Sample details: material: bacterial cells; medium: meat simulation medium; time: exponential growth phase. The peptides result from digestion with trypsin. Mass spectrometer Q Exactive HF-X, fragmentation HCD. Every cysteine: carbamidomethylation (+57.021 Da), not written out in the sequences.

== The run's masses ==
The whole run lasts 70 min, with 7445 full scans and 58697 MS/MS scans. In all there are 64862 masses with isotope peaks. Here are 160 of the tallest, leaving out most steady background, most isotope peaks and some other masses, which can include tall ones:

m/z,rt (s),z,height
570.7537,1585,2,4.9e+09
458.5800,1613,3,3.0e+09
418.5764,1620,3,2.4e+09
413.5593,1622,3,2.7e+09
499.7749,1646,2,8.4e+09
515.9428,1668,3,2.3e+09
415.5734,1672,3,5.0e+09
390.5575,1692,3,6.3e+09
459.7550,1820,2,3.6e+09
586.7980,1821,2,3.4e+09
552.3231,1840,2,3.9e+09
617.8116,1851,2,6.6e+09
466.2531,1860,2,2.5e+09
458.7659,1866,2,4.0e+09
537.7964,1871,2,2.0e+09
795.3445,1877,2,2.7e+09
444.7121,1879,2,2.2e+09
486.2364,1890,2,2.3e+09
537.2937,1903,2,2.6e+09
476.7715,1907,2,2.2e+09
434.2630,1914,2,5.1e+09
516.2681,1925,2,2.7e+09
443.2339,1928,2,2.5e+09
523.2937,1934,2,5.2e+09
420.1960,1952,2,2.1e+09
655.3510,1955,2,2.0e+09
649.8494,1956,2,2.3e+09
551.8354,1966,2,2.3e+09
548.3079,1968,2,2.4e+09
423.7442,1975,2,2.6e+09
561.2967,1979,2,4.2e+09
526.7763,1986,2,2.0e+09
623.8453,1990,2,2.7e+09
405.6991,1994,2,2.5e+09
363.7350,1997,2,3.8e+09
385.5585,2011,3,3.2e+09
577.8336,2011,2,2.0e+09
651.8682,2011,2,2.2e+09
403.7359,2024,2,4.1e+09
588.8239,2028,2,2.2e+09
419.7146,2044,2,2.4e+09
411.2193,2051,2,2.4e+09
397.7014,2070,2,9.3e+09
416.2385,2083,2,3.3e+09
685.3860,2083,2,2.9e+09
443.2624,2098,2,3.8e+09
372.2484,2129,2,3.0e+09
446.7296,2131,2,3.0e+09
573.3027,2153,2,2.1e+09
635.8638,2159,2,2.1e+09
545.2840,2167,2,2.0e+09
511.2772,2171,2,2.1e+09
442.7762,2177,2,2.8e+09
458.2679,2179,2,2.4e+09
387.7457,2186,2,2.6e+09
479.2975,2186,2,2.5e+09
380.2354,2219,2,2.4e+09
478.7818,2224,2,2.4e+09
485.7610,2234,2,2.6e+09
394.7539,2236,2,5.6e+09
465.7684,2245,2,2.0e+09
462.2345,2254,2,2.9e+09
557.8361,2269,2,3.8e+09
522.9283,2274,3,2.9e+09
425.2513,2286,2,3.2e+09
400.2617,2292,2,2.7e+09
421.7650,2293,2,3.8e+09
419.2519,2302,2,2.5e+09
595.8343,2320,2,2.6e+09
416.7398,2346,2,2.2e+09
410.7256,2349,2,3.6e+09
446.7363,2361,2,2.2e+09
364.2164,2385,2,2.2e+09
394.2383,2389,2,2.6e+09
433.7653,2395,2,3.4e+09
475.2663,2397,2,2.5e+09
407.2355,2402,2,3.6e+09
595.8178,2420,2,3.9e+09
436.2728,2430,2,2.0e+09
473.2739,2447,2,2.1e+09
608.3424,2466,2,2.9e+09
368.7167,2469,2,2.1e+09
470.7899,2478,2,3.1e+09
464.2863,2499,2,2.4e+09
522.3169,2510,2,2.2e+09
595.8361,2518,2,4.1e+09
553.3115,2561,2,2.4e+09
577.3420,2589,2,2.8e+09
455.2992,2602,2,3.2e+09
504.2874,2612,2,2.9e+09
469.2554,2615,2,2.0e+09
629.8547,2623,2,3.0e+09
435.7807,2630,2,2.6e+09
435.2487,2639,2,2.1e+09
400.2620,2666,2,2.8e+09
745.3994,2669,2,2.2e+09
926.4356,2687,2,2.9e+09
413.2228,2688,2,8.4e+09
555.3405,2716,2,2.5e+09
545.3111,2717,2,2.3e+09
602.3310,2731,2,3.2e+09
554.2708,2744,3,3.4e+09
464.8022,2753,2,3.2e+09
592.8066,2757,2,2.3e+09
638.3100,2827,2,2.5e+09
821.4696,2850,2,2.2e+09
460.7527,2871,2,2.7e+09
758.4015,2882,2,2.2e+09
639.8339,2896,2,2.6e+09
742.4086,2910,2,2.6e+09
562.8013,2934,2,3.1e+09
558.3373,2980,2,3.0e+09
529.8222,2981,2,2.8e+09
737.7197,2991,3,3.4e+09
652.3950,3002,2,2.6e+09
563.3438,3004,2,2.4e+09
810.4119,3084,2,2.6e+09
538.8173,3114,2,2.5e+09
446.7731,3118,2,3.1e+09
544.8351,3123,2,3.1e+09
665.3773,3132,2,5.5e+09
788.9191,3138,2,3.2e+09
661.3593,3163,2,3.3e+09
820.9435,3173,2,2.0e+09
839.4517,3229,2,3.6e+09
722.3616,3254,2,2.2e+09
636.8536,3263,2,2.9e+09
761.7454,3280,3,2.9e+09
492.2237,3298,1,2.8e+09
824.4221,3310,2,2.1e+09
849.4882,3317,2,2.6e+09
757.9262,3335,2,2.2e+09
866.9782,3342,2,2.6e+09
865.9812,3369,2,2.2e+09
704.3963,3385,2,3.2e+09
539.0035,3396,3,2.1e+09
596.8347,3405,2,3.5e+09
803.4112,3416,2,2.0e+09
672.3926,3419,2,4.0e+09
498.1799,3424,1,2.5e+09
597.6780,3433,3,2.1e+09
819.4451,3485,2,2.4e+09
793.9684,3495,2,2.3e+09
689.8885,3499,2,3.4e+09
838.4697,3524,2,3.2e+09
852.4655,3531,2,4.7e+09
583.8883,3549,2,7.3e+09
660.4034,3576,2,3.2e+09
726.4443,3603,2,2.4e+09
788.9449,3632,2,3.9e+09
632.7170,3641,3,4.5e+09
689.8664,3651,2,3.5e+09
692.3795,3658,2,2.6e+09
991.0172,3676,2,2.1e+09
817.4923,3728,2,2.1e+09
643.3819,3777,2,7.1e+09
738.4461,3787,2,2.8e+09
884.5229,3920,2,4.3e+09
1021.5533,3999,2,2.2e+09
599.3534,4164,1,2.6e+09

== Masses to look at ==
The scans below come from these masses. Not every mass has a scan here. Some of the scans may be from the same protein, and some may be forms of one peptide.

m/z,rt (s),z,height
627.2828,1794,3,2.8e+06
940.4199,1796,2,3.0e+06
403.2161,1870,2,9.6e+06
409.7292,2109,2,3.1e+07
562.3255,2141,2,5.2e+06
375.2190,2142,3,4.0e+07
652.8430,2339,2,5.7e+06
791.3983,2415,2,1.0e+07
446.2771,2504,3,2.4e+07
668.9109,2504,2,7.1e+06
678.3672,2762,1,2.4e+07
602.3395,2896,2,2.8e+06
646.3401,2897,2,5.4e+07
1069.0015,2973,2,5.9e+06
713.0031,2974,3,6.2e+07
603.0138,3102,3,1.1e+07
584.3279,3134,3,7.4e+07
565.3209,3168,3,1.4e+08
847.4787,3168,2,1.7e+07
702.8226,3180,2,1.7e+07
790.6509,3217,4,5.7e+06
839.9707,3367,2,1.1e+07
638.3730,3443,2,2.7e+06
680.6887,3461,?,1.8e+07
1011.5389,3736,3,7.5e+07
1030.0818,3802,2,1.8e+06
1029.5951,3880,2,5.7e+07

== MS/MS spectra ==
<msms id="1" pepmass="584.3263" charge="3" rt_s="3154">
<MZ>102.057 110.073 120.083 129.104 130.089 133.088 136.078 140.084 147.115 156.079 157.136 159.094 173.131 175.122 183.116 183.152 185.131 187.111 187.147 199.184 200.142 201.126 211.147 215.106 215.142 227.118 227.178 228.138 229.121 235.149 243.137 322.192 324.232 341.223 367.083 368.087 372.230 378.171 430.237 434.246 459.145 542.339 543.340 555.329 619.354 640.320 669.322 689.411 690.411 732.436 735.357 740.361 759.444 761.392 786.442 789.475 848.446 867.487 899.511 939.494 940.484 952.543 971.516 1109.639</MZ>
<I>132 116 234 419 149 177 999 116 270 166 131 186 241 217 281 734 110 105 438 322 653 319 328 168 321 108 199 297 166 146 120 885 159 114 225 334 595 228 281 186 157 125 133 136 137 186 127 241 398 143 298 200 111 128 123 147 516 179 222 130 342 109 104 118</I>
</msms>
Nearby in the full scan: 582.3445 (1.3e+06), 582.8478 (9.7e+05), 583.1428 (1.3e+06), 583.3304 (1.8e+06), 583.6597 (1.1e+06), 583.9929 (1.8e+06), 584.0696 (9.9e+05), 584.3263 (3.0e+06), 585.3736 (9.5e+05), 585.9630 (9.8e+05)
Candidate sequences: not identified

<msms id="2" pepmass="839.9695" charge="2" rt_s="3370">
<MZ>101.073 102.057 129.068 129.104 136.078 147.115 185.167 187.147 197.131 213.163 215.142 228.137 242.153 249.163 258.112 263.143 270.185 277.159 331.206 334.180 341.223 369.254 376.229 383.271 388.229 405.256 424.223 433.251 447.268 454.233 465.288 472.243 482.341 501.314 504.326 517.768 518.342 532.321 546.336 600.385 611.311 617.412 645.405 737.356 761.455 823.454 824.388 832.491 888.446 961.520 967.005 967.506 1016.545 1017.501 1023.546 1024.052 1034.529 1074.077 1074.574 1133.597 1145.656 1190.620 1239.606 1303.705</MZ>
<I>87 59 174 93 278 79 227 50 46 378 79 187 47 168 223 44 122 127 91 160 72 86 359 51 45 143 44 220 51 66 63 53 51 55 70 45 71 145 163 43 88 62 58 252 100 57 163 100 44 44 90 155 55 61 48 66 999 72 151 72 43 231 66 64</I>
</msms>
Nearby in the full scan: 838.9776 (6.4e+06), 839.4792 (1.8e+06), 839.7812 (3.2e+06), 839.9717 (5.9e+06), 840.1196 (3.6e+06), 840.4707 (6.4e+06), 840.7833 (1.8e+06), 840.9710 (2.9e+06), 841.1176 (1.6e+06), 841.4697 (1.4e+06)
Candidate sequences:
1. LVYIGVPLSPTDYNK - 0.99
From: Alpha/beta hydrolase (BTBSAS_10159, A0A1D2K056)
Matched peaks: y1 = 147.115 | y3 = 424.223 | y6 = 737.356 | y7 = 824.388 | y9 = 1034.529 | y9++ = 517.768 | y10 = 1133.597 | y11 = 1190.620 | y12 = 1303.705 | b2 = 213.163 | b3 = 376.229 | b5 = 546.336 | b6 = 645.405 | y1-H2O = 129.104 | y9-NH3 = 1017.501 | a2 = 185.167 | a5 = 518.342 | a6 = 617.412 | VP internal = 197.131 | YI-CO internal = 249.163 | VY internal = 263.143 | IGV internal = 270.185 | YI internal = 277.159 | YIG internal = 334.180 | VYIG internal = 433.251 | PLSPTD internal = 611.311 | imm(Y) = 136.078
Likely interfering peptide: GAEITISAEGADEKEAIAGLTETLK (3+, m/z 839.78): b2 = 129.068 | b3 = 258.112 | b5 = 472.243 | y7 = 761.455 | y8 = 832.491 | y11 = 1145.656

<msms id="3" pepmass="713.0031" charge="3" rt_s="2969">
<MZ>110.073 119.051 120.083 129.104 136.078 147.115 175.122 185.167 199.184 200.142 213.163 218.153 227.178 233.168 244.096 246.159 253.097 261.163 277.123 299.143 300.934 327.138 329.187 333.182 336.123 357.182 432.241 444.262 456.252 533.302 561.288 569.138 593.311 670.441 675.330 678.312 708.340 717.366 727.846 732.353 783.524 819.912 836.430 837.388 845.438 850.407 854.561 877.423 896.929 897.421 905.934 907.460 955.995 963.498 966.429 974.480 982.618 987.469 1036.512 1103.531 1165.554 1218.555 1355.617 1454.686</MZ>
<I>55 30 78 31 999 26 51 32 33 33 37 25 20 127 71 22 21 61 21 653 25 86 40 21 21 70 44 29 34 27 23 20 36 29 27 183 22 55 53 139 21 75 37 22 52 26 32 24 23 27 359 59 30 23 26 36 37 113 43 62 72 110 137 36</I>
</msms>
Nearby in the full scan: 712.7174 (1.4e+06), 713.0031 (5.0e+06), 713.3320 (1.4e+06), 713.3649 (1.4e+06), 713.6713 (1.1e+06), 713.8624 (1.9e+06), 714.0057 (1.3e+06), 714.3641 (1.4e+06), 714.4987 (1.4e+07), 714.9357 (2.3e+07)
Candidate sequences:
1. YYGDALVHDEEIGNEWAR - 0.99
From: Oligopeptidase F (pepF, A0A1D2KUE0)
Matched peaks: y1 = 175.122 | y2 = 246.159 | y3 = 432.241 | y4 = 561.288 | y5 = 675.330 | y6 = 732.353 | y7 = 845.438 | y8 = 974.480 | y9 = 1103.531 | y10 = 1218.555 | y11 = 1355.617 | y11++ = 678.312 | y12 = 1454.686 | y12++ = 727.846 | y14++ = 819.912 | y15++ = 877.423 | y16++ = 905.934 | y17++ = 987.469 | b2 = 327.138 | y16-H2O++ = 896.929 | y16-NH3++ = 897.421 | a2 = 299.143 | LV-CO internal = 185.167 | LV internal = 213.163 | NE internal = 244.096 | HD internal = 253.097 | YGD internal = 336.123 | GDAL internal = 357.182 | imm(H) = 110.073 | imm(Y) = 136.078

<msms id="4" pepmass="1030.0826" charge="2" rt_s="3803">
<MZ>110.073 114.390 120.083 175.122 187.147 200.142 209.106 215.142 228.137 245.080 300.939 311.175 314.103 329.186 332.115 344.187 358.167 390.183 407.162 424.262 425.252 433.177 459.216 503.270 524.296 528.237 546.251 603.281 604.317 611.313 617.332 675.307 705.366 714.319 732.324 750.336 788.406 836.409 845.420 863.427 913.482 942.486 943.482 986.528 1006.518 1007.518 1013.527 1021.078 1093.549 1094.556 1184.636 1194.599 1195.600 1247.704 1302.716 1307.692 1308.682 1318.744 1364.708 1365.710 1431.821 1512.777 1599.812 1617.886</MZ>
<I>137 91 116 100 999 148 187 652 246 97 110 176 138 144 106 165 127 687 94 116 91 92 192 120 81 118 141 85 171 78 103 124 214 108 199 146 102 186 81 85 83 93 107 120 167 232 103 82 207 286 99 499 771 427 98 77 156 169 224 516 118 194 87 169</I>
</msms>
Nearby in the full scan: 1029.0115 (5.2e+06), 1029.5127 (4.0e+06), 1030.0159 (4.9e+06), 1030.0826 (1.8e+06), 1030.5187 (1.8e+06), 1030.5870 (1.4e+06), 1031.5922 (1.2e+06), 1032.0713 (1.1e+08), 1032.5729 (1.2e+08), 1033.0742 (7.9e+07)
Candidate sequences:
1. QVTIN[Deamidated]ALAPLGEEYVSILK - 0.85
From: Oligopeptidase F (pepF, A0A1D2KUE0)
Matched peaks: y11 = 1247.704 | y12 = 1318.744 | y13 = 1431.821 | y15 = 1617.886 | b2 = 228.137 | b3 = 329.186 | b3-H2O = 311.175 | b4-H2O = 424.262 | b4-NH3 = 425.252 | b6-NH3 = 611.313 | a2 = 200.142 | precursor-H2O++ = 1021.078

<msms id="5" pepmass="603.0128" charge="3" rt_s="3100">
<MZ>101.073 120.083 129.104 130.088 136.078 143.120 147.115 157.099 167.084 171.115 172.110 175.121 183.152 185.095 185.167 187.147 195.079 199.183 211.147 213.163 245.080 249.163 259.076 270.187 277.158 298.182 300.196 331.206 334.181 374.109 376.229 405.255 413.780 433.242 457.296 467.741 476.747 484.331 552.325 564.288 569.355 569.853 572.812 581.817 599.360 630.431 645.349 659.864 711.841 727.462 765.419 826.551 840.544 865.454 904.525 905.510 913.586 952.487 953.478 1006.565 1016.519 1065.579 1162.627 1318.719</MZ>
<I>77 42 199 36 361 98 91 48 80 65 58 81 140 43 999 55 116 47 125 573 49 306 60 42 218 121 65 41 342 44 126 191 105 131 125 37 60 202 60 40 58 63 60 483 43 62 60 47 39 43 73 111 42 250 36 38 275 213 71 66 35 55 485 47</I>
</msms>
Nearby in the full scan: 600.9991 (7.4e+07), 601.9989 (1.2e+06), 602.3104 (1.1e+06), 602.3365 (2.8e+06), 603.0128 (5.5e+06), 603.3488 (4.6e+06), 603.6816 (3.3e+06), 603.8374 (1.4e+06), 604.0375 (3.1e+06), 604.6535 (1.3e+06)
Against scan 2, the neutral mass is about 128.09 Da heavier. The peaks in common include that scan's b2, b3 and y1. Shifted by that mass, divided by the ion's charge: scan 2's y3 to 552.325 (y4 here), y6 to 865.454 (y7 here), y7 to 952.487 (y8 here), y9 to 1162.627 (y10 here), y9++ to 581.817 (y10++ here).
Candidate sequences:
1. LVYIGVPLSPTDYNKK - 0.99
From: Alpha/beta hydrolase (BTBSAS_10159, A0A1D2K056)
Matched peaks: y1 = 147.115 | y4 = 552.325 | y5++ = 334.181 | y7 = 865.454 | y8 = 952.487 | y8++ = 476.747 | y9 = 1065.579 | y10 = 1162.627 | y10++ = 581.817 | y12 = 1318.719 | y12++ = 659.864 | b2 = 213.163 | b3 = 376.229 | y1-H2O = 129.104 | y1-NH3 = 130.088 | y8-H2O++ = 467.741 | y10-H2O++ = 572.812 | a2 = 185.167 | IG-CO internal = 143.120 | GV internal = 157.099 | SP-H2O internal = 167.084 | IG internal = 171.115 | PL-CO internal = 183.152 | SP internal = 185.095 | PL internal = 211.147 | YI-CO internal = 249.163 | IGV internal = 270.187 | YI internal = 277.158 | PLS internal = 298.182 | imm(Y) = 136.078

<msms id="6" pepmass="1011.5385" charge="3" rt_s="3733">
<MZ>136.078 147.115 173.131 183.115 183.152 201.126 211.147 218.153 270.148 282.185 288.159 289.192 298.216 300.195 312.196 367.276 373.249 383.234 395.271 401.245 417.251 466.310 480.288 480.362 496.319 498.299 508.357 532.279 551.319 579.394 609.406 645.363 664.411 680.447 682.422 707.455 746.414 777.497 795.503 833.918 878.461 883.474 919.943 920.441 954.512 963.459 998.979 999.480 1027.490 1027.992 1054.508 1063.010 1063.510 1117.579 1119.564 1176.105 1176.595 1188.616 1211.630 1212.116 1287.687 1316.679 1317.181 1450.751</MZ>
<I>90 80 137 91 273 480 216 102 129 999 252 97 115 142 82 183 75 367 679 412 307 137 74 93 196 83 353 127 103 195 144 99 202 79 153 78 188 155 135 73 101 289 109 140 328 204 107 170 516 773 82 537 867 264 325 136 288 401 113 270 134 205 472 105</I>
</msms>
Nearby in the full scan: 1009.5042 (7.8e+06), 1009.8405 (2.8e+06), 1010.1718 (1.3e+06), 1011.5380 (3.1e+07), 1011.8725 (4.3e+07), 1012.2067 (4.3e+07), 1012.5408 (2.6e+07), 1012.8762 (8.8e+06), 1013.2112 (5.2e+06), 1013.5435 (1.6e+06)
Candidate sequences:
1. ISVTPIALIAGASGDTDYVAYAHTLDQAAK - 0.99
From: UPF0210 protein BTBSAS_10170 (BTBSAS_10170, A0A1D2KX52)
Matched peaks: y1 = 147.115 | y2 = 218.153 | y3 = 289.192 | y4 = 417.251 | y5 = 532.279 | y6 = 645.363 | y7 = 746.414 | y8 = 883.474 | y9 = 954.512 | y10 = 1117.579 | y11 = 1188.616 | y12 = 1287.687 | y13 = 1450.751 | y15++ = 833.918 | y17++ = 919.943 | y18++ = 963.459 | y19++ = 998.979 | y20++ = 1027.490 | y21++ = 1063.010 | y23++ = 1176.105 | y26++ = 1316.679 | b2 = 201.126 | b3 = 300.195 | b4 = 401.245 | b5 = 498.299 | b7 = 682.422 | b8 = 795.503 | b2-H2O = 183.115 | b3-H2O = 282.185 | b4-H2O = 383.234 | b5-H2O = 480.288 | b7-H2O = 664.411 | b8-H2O = 777.497 | a2 = 173.131 | a4 = 373.249 | PI-CO internal = 183.152 | PI internal = 211.147 | SVT-H2O internal = 270.148 | SVT internal = 288.159 | IAL internal = 298.216 | TPI internal = 312.196 | PIAL internal = 395.271 | PIALI internal = 508.357 | PIALIA internal = 579.394 | imm(Y) = 136.078 | y17++ isotope = 920.441 | y19++ isotope = 999.480 | y20++ isotope = 1027.992 | y21++ isotope = 1063.510 | y26++ isotope = 1317.181

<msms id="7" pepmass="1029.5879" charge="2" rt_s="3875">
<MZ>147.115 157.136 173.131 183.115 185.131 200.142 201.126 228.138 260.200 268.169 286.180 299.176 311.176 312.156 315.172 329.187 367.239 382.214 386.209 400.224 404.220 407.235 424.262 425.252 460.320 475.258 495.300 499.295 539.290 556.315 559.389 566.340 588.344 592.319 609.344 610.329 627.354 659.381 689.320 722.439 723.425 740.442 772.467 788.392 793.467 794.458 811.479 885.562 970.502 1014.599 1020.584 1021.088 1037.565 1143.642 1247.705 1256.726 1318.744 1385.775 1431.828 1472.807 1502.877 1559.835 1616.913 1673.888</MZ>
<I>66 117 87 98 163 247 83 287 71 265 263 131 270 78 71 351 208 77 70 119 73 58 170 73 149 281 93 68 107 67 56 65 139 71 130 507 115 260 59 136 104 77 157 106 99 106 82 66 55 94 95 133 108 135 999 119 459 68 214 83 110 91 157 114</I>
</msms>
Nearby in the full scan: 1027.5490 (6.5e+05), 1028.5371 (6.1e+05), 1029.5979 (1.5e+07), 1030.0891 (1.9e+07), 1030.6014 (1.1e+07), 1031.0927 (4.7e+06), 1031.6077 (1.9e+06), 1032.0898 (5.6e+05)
Compared with scan 4, the neutral mass is about 0.99 Da lighter. Shared peaks include that scan's b2, b3, y11, y12 and y13. Moved by the same mass: that scan's y15 to 1616.913.
Candidate sequences:
1. QVTINALAPLGEEYVSILK - 0.90
From: Oligopeptidase F (pepF, A0A1D2KUE0)
Matched peaks: y1 = 147.115 | y2 = 260.200 | y4 = 460.320 | y5 = 559.389 | y9 = 1037.565 | y11 = 1247.705 | y12 = 1318.744 | y13 = 1431.828 | y14 = 1502.877 | y15 = 1616.913 | b2 = 228.138 | b3 = 329.187 | b5 = 556.315 | b6 = 627.354 | b7 = 740.442 | b8 = 811.479 | b3-H2O = 311.176 | b3-NH3 = 312.156 | b4-H2O = 424.262 | b5-NH3 = 539.290 | b6-H2O = 609.344 | b6-NH3 = 610.329 | b8-H2O = 793.467 | b8-NH3 = 794.458 | a2 = 200.142 | precursor-H2O++ = 1020.584 | precursor-NH3++ = 1021.088 | VT-CO internal = 173.131 | VT-H2O internal = 183.115 | VT internal = 201.126 | PLG internal = 268.169 | INA internal = 299.176 | TINA internal = 400.224 | PLGEEY internal = 689.320
Likely interfering peptide: AITVNSSELEEIIALAQEK (2+, m/z 1029.56): b2 = 185.131 | b3 = 286.180 | y3 = 404.220 | y4 = 475.258 | b5 = 499.295 | y5 = 588.344 | y6 = 659.381 | y7 = 772.467 | y9 = 1014.599 | y10 = 1143.642 | y11 = 1256.726 | y12 = 1385.775 | y13 = 1472.807 | y14 = 1559.835 | y15 = 1673.888

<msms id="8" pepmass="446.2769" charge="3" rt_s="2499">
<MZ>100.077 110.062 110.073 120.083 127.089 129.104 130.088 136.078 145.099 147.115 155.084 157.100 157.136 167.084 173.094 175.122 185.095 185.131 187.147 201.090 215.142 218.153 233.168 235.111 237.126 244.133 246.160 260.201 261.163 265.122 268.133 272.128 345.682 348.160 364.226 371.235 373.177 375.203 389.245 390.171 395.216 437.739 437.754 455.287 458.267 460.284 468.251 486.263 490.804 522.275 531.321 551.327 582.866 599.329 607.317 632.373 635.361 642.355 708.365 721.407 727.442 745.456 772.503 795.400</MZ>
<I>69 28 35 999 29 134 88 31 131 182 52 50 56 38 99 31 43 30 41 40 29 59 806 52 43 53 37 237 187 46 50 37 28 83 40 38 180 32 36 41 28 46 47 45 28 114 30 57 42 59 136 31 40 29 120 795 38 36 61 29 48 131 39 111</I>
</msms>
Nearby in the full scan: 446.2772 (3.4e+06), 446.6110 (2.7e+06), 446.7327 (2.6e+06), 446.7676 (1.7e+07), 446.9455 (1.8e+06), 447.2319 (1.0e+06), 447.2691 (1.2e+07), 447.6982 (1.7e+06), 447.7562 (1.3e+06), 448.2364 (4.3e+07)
Candidate sequences:
1. ATAIAHTNIALIK - 0.99
From: diphosphomevalonate decarboxylase (mvd, A0A2X0QLN4)
Matched peaks: y1 = 147.115 | y2 = 260.201 | y3++ = 187.147 | y7 = 772.503 | y8++ = 455.287 | y9++ = 490.804 | y11++ = 582.866 | b2 = 173.094 | b3 = 244.133 | y1-H2O = 129.104 | y1-NH3 = 130.088 | b2-H2O = 155.084 | a2 = 145.099 | imm(H) = 110.073
Likely interfering peptide: FLTAAEIK (2+, m/z 446.77): b2 = 261.163 | y3 = 389.245 | y4 = 460.284 | y5 = 531.321 | y6 = 632.373 | y7 = 745.456

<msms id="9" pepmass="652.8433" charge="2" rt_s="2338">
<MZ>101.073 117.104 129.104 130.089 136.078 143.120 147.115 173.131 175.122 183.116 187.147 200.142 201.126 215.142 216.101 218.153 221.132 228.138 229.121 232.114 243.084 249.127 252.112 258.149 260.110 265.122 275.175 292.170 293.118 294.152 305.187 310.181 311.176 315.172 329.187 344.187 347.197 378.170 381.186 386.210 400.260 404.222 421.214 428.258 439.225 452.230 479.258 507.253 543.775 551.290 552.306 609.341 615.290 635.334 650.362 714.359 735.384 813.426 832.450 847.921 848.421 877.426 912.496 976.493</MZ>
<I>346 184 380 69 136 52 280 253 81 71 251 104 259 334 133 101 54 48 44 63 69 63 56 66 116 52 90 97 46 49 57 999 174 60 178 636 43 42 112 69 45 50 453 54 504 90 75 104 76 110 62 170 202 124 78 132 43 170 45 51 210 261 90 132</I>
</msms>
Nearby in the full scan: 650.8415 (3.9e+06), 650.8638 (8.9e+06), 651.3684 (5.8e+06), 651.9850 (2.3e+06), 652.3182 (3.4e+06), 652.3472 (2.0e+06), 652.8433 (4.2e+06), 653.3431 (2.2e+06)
Candidate sequences:
1. LSQVYVYASM[Oxidation]K - 0.99
From: Oligopeptidase F (pepF, A0A1D2KUE0)
Matched peaks: y1 = 147.115 | y2 = 294.152 | y3 = 381.186 | y5 = 615.290 | y6 = 714.359 | y7 = 877.426 | y8 = 976.493 | b2 = 201.126 | b3 = 329.187 | b4 = 428.258 | y1-H2O = 129.104 | y1-NH3 = 130.089 | y5-CH4SO = 551.290 | y6-CH4SO = 650.362 | y7-CH4SO = 813.426 | y8-CH4SO = 912.496 | y9-H2O++ = 543.775 | b2-H2O = 183.116 | b3-H2O = 311.176 | a2 = 173.131 | a4 = 400.260 | SQV internal = 315.172 | VYAS internal = 421.214 | imm(Q) = 101.073 | imm(Y) = 136.078

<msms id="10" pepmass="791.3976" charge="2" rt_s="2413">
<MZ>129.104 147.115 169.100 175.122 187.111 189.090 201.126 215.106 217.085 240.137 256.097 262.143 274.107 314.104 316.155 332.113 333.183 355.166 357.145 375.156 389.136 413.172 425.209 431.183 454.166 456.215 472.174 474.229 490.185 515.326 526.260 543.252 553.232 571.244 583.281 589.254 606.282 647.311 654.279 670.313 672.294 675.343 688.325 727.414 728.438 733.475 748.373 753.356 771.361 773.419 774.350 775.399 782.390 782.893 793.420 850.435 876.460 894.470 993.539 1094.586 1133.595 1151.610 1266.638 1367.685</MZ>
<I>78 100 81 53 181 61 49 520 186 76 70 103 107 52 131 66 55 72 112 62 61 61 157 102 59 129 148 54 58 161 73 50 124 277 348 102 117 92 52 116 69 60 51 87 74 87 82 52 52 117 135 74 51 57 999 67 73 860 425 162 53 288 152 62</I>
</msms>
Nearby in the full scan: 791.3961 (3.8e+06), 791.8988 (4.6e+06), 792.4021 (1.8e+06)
Candidate sequences:
1. VDTDGTVTPIGTYDK - 0.99
From: Alpha/beta hydrolase (BTBSAS_10159, A0A1D2K056)
Matched peaks: y1 = 147.115 | y2 = 262.143 | y3 = 425.209 | y4 = 526.260 | y5 = 583.281 | y7 = 793.420 | y8 = 894.470 | y9 = 993.539 | y10 = 1094.586 | y11 = 1151.610 | y12 = 1266.638 | y13 = 1367.685 | b2 = 215.106 | b3 = 316.155 | b4 = 431.183 | b6 = 589.254 | b7 = 688.325 | y1-H2O = 129.104 | y8-H2O = 876.460 | y11-H2O = 1133.595 | y13-H2O++ = 675.343 | b4-H2O = 413.172 | b6-H2O = 571.244 | b7-H2O = 670.313 | b8-H2O = 771.361 | a2 = 187.111 | precursor-H2O++ = 782.390 | DT-CO internal = 189.090 | TV internal = 201.126 | DT internal = 217.085 | TDG-H2O internal = 256.097 | TDG internal = 274.107 | DTD-H2O internal = 314.104 | DTD internal = 332.113 | TDGT internal = 375.156 | DTDG internal = 389.136 | PIGTYD internal = 647.311 | precursor-H2O++ isotope = 782.893

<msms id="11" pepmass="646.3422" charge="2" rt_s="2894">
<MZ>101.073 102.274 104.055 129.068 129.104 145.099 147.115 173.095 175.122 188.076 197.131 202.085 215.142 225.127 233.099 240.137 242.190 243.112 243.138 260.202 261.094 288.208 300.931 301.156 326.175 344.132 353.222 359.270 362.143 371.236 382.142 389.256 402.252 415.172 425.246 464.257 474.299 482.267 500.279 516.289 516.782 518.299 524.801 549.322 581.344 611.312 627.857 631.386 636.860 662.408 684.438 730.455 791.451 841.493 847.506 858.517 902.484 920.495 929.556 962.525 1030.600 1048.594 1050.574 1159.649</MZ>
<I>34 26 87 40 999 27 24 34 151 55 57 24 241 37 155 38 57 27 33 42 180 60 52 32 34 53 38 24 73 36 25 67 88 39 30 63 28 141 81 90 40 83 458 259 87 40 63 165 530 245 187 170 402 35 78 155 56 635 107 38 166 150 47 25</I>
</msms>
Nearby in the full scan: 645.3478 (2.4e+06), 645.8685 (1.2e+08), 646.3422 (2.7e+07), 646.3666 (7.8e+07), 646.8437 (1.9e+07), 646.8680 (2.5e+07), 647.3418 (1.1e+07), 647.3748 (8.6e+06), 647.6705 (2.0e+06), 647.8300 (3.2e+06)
Candidate sequences:
1. AGNSDYPIDVLK - 0.90
From: Oligopeptidase F (pepF, A0A1D2KUE0)
Matched peaks: y1 = 147.115 | y2 = 260.202 | y3 = 359.270 | y4 = 474.299 | y6 = 684.438 | y7 = 847.506 | y8 = 962.525 | b2 = 129.068 | b3 = 243.112 | y1-H2O = 129.104 | y2-H2O = 242.190 | a2 = 101.073
Likely interfering peptide: ELKEELFNLR (2+, m/z 645.87): y1 = 175.122 | b2 = 243.138 | y2 = 288.208 | b3 = 371.236 | y3 = 402.252 | b4 = 500.279 | y4 = 549.322 | y5 = 662.408 | y6 = 791.451 | y7 = 920.495 | y8 = 1048.594

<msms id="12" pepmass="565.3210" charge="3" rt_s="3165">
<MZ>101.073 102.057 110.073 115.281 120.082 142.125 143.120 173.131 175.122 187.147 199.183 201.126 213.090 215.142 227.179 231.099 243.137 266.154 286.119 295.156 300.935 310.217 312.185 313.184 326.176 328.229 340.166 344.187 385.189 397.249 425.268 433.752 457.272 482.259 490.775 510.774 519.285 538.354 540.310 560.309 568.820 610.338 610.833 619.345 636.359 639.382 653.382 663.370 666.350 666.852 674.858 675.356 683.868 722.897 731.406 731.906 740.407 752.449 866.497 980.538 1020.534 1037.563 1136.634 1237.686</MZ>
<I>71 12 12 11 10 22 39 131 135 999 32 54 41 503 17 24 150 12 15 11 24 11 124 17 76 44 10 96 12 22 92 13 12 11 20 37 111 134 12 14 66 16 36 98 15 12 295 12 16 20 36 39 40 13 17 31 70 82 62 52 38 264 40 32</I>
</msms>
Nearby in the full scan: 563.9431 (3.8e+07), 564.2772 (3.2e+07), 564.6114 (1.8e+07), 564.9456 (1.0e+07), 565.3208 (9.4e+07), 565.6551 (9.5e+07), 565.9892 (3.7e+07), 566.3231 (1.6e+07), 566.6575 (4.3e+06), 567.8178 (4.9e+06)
Candidate sequences:
1. TLLETVGNNVDLLHR - 0.99
From: Oligopeptidase F (pepF, A0A1D2KUE0)
Matched peaks: y1 = 175.122 | y2 = 312.185 | y3 = 425.268 | y4 = 538.354 | y5 = 653.382 | y6 = 752.449 | y7 = 866.497 | y7++ = 433.752 | y8 = 980.538 | y8++ = 490.775 | y9 = 1037.563 | y9++ = 519.285 | y10 = 1136.634 | y10++ = 568.820 | y11 = 1237.686 | y11++ = 619.345 | y12++ = 683.868 | y13++ = 740.407 | b2 = 215.142 | b3 = 328.229 | b4 = 457.272 | y2-NH3 = 295.156 | y5-NH3 = 636.359 | y8-NH3++ = 482.259 | y9-NH3 = 1020.534 | y9-NH3++ = 510.774 | y10-NH3++ = 560.309 | y11-H2O++ = 610.338 | y11-NH3++ = 610.833 | y12-H2O++ = 674.858 | y12-NH3++ = 675.356 | y13-H2O++ = 731.406 | b3-H2O = 310.217 | b5-H2O = 540.310 | b6-H2O = 639.382 | a2 = 187.147 | TV-CO internal = 173.131 | LL-CO internal = 199.183 | TV internal = 201.126 | ET-H2O internal = 213.090 | LL internal = 227.179 | ET internal = 231.099 | LE internal = 243.137 | GNN internal = 286.119 | LET-H2O internal = 326.176 | LET internal = 344.187 | VGNN internal = 385.189 | imm(E) = 102.057 | imm(H) = 110.073

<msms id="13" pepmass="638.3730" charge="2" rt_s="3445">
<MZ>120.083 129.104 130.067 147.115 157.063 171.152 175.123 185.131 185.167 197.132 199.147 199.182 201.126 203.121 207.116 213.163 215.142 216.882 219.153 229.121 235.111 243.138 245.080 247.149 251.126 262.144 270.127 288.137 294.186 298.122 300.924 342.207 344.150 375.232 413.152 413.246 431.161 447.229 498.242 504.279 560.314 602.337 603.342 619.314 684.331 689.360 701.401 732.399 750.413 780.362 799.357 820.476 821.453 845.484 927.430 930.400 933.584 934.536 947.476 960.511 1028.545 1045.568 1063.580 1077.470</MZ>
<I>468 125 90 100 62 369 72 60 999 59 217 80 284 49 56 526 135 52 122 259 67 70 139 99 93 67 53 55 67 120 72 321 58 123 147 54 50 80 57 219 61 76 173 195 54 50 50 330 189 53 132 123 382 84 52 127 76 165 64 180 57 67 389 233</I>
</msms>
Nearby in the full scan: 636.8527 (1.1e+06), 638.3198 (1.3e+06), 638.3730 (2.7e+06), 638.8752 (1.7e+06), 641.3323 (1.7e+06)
Candidate sequences:
1. LVEIAFVEIDK - 0.99
From: ABC transporter permease (CNY62_08210, A0A1D2LEM2)
Matched peaks: y1 = 147.115 | y2 = 262.144 | y3 = 375.232 | y4 = 504.279 | y5 = 603.342 | y6 = 750.413 | y7 = 821.453 | y8 = 934.536 | y9 = 1063.580 | b2 = 213.163 | b3 = 342.207 | y1-H2O = 129.104 | y6-H2O = 732.399 | y9-H2O = 1045.568 | a2 = 185.167 | IA internal = 185.131 | VE-CO internal = 201.126 | EI-CO internal = 215.142 | FV-CO internal = 219.153 | VE internal = 229.121 | EI internal = 243.138 | FV internal = 247.149 | VEIA internal = 413.246 | AFVE internal = 447.229 | imm(F) = 120.083
Likely interfering peptide: EWDILDESLR (2+, m/z 638.32): y1 = 175.123 | b3 = 431.161 | y5 = 619.314 | y7 = 845.484 | y8 = 960.511

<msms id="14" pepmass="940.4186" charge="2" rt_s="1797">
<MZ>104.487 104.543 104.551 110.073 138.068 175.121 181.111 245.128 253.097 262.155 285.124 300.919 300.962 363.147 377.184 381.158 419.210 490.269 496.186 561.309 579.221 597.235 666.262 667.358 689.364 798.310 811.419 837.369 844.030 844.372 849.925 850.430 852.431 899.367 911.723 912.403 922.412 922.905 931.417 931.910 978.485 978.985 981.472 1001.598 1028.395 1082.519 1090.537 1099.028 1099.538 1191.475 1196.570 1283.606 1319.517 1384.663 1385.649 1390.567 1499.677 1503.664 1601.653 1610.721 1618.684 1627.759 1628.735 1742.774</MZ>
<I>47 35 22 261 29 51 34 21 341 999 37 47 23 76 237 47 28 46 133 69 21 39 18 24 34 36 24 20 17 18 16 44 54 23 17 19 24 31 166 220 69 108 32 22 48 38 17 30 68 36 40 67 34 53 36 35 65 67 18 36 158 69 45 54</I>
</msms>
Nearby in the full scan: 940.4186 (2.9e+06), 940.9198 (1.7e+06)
Candidate sequences:
1. HDQDTSNTEYQALN[Deamidated]SR - 0.99
From: Oligopeptidase F (pepF, A0A1D2KUE0)
Matched peaks: y1 = 175.121 | y2 = 262.155 | y3 = 377.184 | y4 = 490.269 | y5 = 561.309 | y6 = 689.364 | y7 = 852.431 | y8 = 981.472 | y9 = 1082.519 | y10 = 1196.570 | y11 = 1283.606 | y12 = 1384.663 | y13 = 1499.677 | y14 = 1627.759 | y15 = 1742.774 | b2 = 253.097 | b3 = 381.158 | b4 = 496.186 | b5 = 597.235 | b7 = 798.310 | b8 = 899.367 | b9 = 1028.395 | b10 = 1191.475 | b11 = 1319.517 | b12 = 1390.567 | b13 = 1503.664 | b14 = 1618.684 | y2-NH3 = 245.128 | y14-NH3 = 1610.721 | b3-H2O = 363.147 | b5-H2O = 579.221 | b6-H2O = 666.262 | b14-NH3 = 1601.653 | precursor-H2O++ = 931.417 | precursor-NH3++ = 931.910 | imm(H) = 110.073

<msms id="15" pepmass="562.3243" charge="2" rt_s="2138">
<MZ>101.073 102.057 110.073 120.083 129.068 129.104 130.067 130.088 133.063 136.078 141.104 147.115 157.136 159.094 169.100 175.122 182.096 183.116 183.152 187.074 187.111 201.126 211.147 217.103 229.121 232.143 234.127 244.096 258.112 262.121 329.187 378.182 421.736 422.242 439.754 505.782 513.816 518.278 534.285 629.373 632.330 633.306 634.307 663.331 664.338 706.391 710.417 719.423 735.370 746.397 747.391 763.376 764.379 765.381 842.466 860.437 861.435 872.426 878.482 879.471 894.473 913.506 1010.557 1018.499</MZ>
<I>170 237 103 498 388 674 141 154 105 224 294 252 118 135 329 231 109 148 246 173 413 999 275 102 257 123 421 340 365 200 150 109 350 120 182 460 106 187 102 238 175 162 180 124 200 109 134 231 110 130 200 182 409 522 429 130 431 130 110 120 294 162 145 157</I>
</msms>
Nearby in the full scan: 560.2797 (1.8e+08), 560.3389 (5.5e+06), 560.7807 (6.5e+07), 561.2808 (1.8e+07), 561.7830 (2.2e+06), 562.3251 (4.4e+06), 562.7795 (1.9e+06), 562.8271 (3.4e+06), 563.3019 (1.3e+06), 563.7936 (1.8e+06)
Candidate sequences:
1. IPAPIHSFKN - 0.99
From: UPF0210 protein BTBSAS_10170 (BTBSAS_10170, A0A1D2KX52)
Matched peaks: y1 = 133.063 | y5 = 632.330 | y7 = 842.466 | y7++ = 421.736 | y8 = 913.506 | y9 = 1010.557 | y9++ = 505.782 | b2 = 211.147 | a2 = 183.152 | imm(H) = 110.073 | imm(F) = 120.083

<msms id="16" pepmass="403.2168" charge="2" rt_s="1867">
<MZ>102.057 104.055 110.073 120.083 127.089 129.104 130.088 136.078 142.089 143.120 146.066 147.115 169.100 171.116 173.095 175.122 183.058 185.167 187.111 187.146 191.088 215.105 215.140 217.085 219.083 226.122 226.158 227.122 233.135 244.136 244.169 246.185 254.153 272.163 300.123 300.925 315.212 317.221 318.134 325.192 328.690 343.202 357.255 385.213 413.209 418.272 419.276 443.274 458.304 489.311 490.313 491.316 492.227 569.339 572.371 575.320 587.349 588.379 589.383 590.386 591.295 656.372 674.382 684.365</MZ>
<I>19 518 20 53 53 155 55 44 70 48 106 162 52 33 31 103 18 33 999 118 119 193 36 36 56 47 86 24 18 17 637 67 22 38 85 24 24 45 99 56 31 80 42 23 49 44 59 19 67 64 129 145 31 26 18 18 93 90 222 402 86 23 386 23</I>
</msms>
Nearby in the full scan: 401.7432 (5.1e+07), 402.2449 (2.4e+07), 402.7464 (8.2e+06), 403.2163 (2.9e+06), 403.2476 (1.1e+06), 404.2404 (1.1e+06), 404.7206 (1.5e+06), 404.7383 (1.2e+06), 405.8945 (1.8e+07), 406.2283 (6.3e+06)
Candidate sequences:
1. MSETLPK - 0.99
From: Alpha/beta hydrolase (BTBSAS_10159, A0A1D2K056)
Matched peaks: y1 = 147.115 | y2 = 244.169 | y3 = 357.255 | y4 = 458.304 | y5 = 587.349 | y6 = 674.382 | b2 = 219.083 | y1-H2O = 129.104 | y1-NH3 = 130.088 | y2-H2O = 226.158 | y5-H2O = 569.339 | y6-H2O = 656.372 | y6-H2O++ = 328.690 | a2 = 191.088 | SET-H2O internal = 300.123 | SET internal = 318.134 | imm(E) = 102.057 | imm(M) = 104.055

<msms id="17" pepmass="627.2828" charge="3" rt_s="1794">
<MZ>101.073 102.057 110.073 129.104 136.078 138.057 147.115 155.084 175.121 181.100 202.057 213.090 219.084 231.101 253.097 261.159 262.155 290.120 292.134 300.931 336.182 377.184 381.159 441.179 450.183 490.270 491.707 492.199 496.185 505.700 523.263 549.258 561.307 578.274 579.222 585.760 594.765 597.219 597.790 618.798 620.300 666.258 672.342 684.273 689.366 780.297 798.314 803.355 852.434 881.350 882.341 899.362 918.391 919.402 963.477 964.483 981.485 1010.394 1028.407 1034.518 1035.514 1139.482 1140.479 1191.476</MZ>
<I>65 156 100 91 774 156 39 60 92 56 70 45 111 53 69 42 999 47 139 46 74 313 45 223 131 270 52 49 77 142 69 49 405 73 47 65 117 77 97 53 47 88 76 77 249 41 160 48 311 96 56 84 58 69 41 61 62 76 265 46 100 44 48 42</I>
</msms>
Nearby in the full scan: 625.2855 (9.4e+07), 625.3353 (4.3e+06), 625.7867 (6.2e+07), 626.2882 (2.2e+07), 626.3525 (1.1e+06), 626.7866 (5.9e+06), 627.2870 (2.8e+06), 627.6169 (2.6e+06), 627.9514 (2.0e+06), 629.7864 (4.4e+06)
The same neutral mass as scan 14, at another charge and at about the same time. Shared peaks include that scan's y1, y2, y3, y4, y5, y6, y7 and y8.
Candidate sequences:
1. HDQDTSNTEYQALN[Deamidated]SR - 0.99
From: Oligopeptidase F (pepF, A0A1D2KUE0)
Matched peaks: y1 = 175.121 | y2 = 262.155 | y3 = 377.184 | y4 = 490.270 | y5 = 561.307 | y6 = 689.366 | y7 = 852.434 | y8 = 981.485 | b2 = 253.097 | b3 = 381.159 | b4 = 496.185 | b6 = 684.273 | b7 = 798.314 | b8 = 899.362 | b8++ = 450.183 | b9 = 1028.407 | b10 = 1191.476 | y6-NH3 = 672.342 | y6-H2O++ = 336.182 | y8-H2O = 963.477 | b5-H2O = 579.222 | b6-H2O = 666.258 | b7-H2O = 780.297 | b8-H2O = 881.350 | b8-NH3 = 882.341 | b8-H2O++ = 441.179 | b9-H2O = 1010.394 | b9-H2O++ = 505.700 | TE-H2O internal = 213.090 | TE internal = 231.101 | YQ internal = 292.134 | imm(Q) = 101.073 | imm(E) = 102.057 | imm(H) = 110.073 | imm(Y) = 136.078

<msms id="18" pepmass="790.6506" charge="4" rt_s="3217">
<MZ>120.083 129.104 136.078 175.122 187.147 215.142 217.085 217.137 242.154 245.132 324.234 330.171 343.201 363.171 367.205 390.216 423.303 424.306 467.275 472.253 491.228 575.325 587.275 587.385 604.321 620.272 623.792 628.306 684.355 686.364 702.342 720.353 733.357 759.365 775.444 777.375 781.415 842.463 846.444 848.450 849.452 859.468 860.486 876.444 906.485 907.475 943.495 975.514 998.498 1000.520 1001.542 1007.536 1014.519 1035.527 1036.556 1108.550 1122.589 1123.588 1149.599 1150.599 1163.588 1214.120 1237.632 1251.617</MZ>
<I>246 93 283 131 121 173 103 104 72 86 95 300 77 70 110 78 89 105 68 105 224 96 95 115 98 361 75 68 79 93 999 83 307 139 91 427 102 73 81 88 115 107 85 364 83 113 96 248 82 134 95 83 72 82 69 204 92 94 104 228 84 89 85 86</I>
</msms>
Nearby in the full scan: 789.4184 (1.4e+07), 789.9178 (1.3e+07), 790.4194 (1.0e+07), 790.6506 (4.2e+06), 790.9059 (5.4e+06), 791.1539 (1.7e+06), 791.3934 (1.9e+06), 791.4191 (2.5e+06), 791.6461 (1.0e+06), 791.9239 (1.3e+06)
Candidate sequences:
1. FPTIKDENGEDVEITHGLYGPLLENSDR selected as M+1 - 0.90
From: Oligopeptidase F (pepF, A0A1D2KUE0)
Matched peaks: y1 = 175.122 | y4 = 491.228 | y5 = 620.272 | y6 = 733.357 | y7 = 846.444 | y8 = 943.495 | y8++ = 472.253 | y9 = 1000.520 | y10 = 1163.588 | y16++ = 907.475 | y18++ = 1014.519 | b2 = 245.132 | b11++ = 623.792 | b17+++ = 628.306 | b18++ = 998.498 | b19+++ = 720.353 | b20++ = 1108.550 | a2 = 217.137 | PLL internal = 324.234 | imm(F) = 120.083 | imm(Y) = 136.078

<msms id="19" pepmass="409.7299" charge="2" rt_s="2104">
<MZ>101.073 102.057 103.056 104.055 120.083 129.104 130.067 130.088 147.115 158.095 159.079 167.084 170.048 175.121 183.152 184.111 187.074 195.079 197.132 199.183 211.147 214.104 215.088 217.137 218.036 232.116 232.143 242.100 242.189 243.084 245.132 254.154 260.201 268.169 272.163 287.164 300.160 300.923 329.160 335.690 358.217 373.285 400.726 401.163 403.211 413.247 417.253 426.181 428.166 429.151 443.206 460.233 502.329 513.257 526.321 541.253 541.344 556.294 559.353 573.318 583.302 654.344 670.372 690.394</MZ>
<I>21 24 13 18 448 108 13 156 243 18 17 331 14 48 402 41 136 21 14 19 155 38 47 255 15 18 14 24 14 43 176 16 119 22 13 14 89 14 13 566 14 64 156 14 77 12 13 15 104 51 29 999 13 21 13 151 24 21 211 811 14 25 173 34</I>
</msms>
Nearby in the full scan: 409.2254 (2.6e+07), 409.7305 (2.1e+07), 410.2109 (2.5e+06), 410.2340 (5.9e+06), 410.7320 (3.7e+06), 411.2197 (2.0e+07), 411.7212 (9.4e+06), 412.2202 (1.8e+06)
Candidate sequences:
1. QMGEIIK - 0.99
From: UPF0210 protein BTBSAS_10170 (BTBSAS_10170, A0A1D2KX52)
Matched peaks: y1 = 147.115 | y2 = 260.201 | y3 = 373.285 | y4 = 502.329 | y5 = 559.353 | y6 = 690.394 | y1-H2O = 129.104 | y1-NH3 = 130.088 | y2-H2O = 242.189 | y5-H2O = 541.344 | b2-H2O = 242.100 | b2-NH3 = 243.084 | b4-H2O = 428.166 | b4-NH3 = 429.151 | b5-H2O = 541.253 | b6-H2O = 654.344 | a1 = 101.073 | a2 = 232.116 | precursor-H2O++ = 400.726 | GEI internal = 300.160 | GEII internal = 413.247 | imm(E) = 102.057 | imm(M) = 104.055
Likely interfering peptide: FPLGGNGR (2+, m/z 409.23): y1 = 175.121 | y2 = 232.143 | b2 = 245.132 | b3 = 358.217 | y4 = 403.211 | y5 = 460.233 | y6 = 573.318 | y7 = 670.372

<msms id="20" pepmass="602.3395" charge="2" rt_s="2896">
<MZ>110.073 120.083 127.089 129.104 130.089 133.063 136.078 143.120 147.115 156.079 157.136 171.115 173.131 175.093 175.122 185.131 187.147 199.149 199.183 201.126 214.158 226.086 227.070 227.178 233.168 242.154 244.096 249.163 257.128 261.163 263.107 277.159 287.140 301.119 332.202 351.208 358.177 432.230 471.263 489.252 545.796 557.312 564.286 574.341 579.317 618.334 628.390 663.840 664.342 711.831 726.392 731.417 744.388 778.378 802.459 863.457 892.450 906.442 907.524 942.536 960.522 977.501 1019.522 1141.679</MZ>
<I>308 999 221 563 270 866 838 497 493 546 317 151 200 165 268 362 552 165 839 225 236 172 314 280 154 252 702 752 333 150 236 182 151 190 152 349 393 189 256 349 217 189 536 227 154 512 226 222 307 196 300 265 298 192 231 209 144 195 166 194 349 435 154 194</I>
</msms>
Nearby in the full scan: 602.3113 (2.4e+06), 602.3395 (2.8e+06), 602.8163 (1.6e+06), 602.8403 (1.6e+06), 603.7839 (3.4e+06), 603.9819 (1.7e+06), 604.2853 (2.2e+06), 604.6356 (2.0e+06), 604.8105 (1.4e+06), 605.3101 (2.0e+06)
Candidate sequences:
1. IINHFLDGFK - 0.99
From: Oligopeptidase F (pepF, A0A1D2KUE0)
Matched peaks: y1 = 147.115 | y3 = 351.208 | y5 = 579.317 | y6 = 726.392 | y7 = 863.457 | y7++ = 432.230 | y8 = 977.501 | y8++ = 489.252 | y9++ = 545.796 | b2 = 227.178 | y1-H2O = 129.104 | y1-NH3 = 130.089 | y2-NH3 = 277.159 | a2 = 199.183 | imm(H) = 110.073 | imm(F) = 120.083

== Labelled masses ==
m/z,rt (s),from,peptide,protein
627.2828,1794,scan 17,HDQDTSNTEYQALN[Deamidated]SR,pepF
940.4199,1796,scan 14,HDQDTSNTEYQALN[Deamidated]SR,pepF
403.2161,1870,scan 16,MSETLPK,Alpha/beta hydrolase (A0A1D2K056)
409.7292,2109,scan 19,QMGEIIK,UPF0210 protein BTBSAS_10170 (A0A1D2KX52)
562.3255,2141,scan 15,IPAPIHSFKN,UPF0210 protein BTBSAS_10170 (A0A1D2KX52)
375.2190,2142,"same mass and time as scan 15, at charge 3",IPAPIHSFKN,UPF0210 protein BTBSAS_10170 (A0A1D2KX52)
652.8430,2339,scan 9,LSQVYVYASM[Oxidation]K,pepF
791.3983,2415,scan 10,VDTDGTVTPIGTYDK,Alpha/beta hydrolase (A0A1D2K056)
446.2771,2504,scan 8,ATAIAHTNIALIK,mvd
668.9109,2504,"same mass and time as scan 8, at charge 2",ATAIAHTNIALIK,mvd
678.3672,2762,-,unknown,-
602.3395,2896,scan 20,IINHFLDGFK,pepF
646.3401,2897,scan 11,AGNSDYPIDVLK,pepF
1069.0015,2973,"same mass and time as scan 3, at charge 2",YYGDALVHDEEIGNEWAR,pepF
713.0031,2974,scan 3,YYGDALVHDEEIGNEWAR,pepF
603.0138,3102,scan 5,LVYIGVPLSPTDYNKK,Alpha/beta hydrolase (A0A1D2K056)
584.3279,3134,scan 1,unknown,-
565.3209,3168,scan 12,TLLETVGNNVDLLHR,pepF
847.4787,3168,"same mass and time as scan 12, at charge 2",TLLETVGNNVDLLHR,pepF
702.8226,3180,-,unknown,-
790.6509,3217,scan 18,FPTIKDENGEDVEITHGLYGPLLENSDR selected as M+1,pepF
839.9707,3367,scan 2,LVYIGVPLSPTDYNK,Alpha/beta hydrolase (A0A1D2K056)
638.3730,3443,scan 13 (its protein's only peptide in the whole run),LVEIAFVEIDK,ABC transporter permease (A0A1D2LEM2) (rests on one peptide)
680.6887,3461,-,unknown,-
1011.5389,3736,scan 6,ISVTPIALIAGASGDTDYVAYAHTLDQAAK,UPF0210 protein BTBSAS_10170 (A0A1D2KX52)
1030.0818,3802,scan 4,QVTIN[Deamidated]ALAPLGEEYVSILK,pepF
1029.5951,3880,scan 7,QVTINALAPLGEEYVSILK,pepF

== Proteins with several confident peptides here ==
- Scans 2, 5, 10 and 16: 4 peptides of Alpha/beta hydrolase (BTBSAS_10159, A0A1D2K056). These scans cover residues 76-90, 162-177 and 192-198 of its 271 residues.
- Scans 3, 4, 7, 9, 11, 12, 14, 17, 18 and 20: 8 peptides of Oligopeptidase F (pepF, A0A1D2KUE0). These scans cover residues 71-97, 184-211, 272-286, 325-343, 446-455, 497-514 and 558-569 of its 602 residues.
- Scans 6, 15 and 19: 3 peptides of UPF0210 protein BTBSAS_10170 (BTBSAS_10170, A0A1D2KX52). These scans cover residues 75-104, 163-169 and 442-451 of its 451 residues.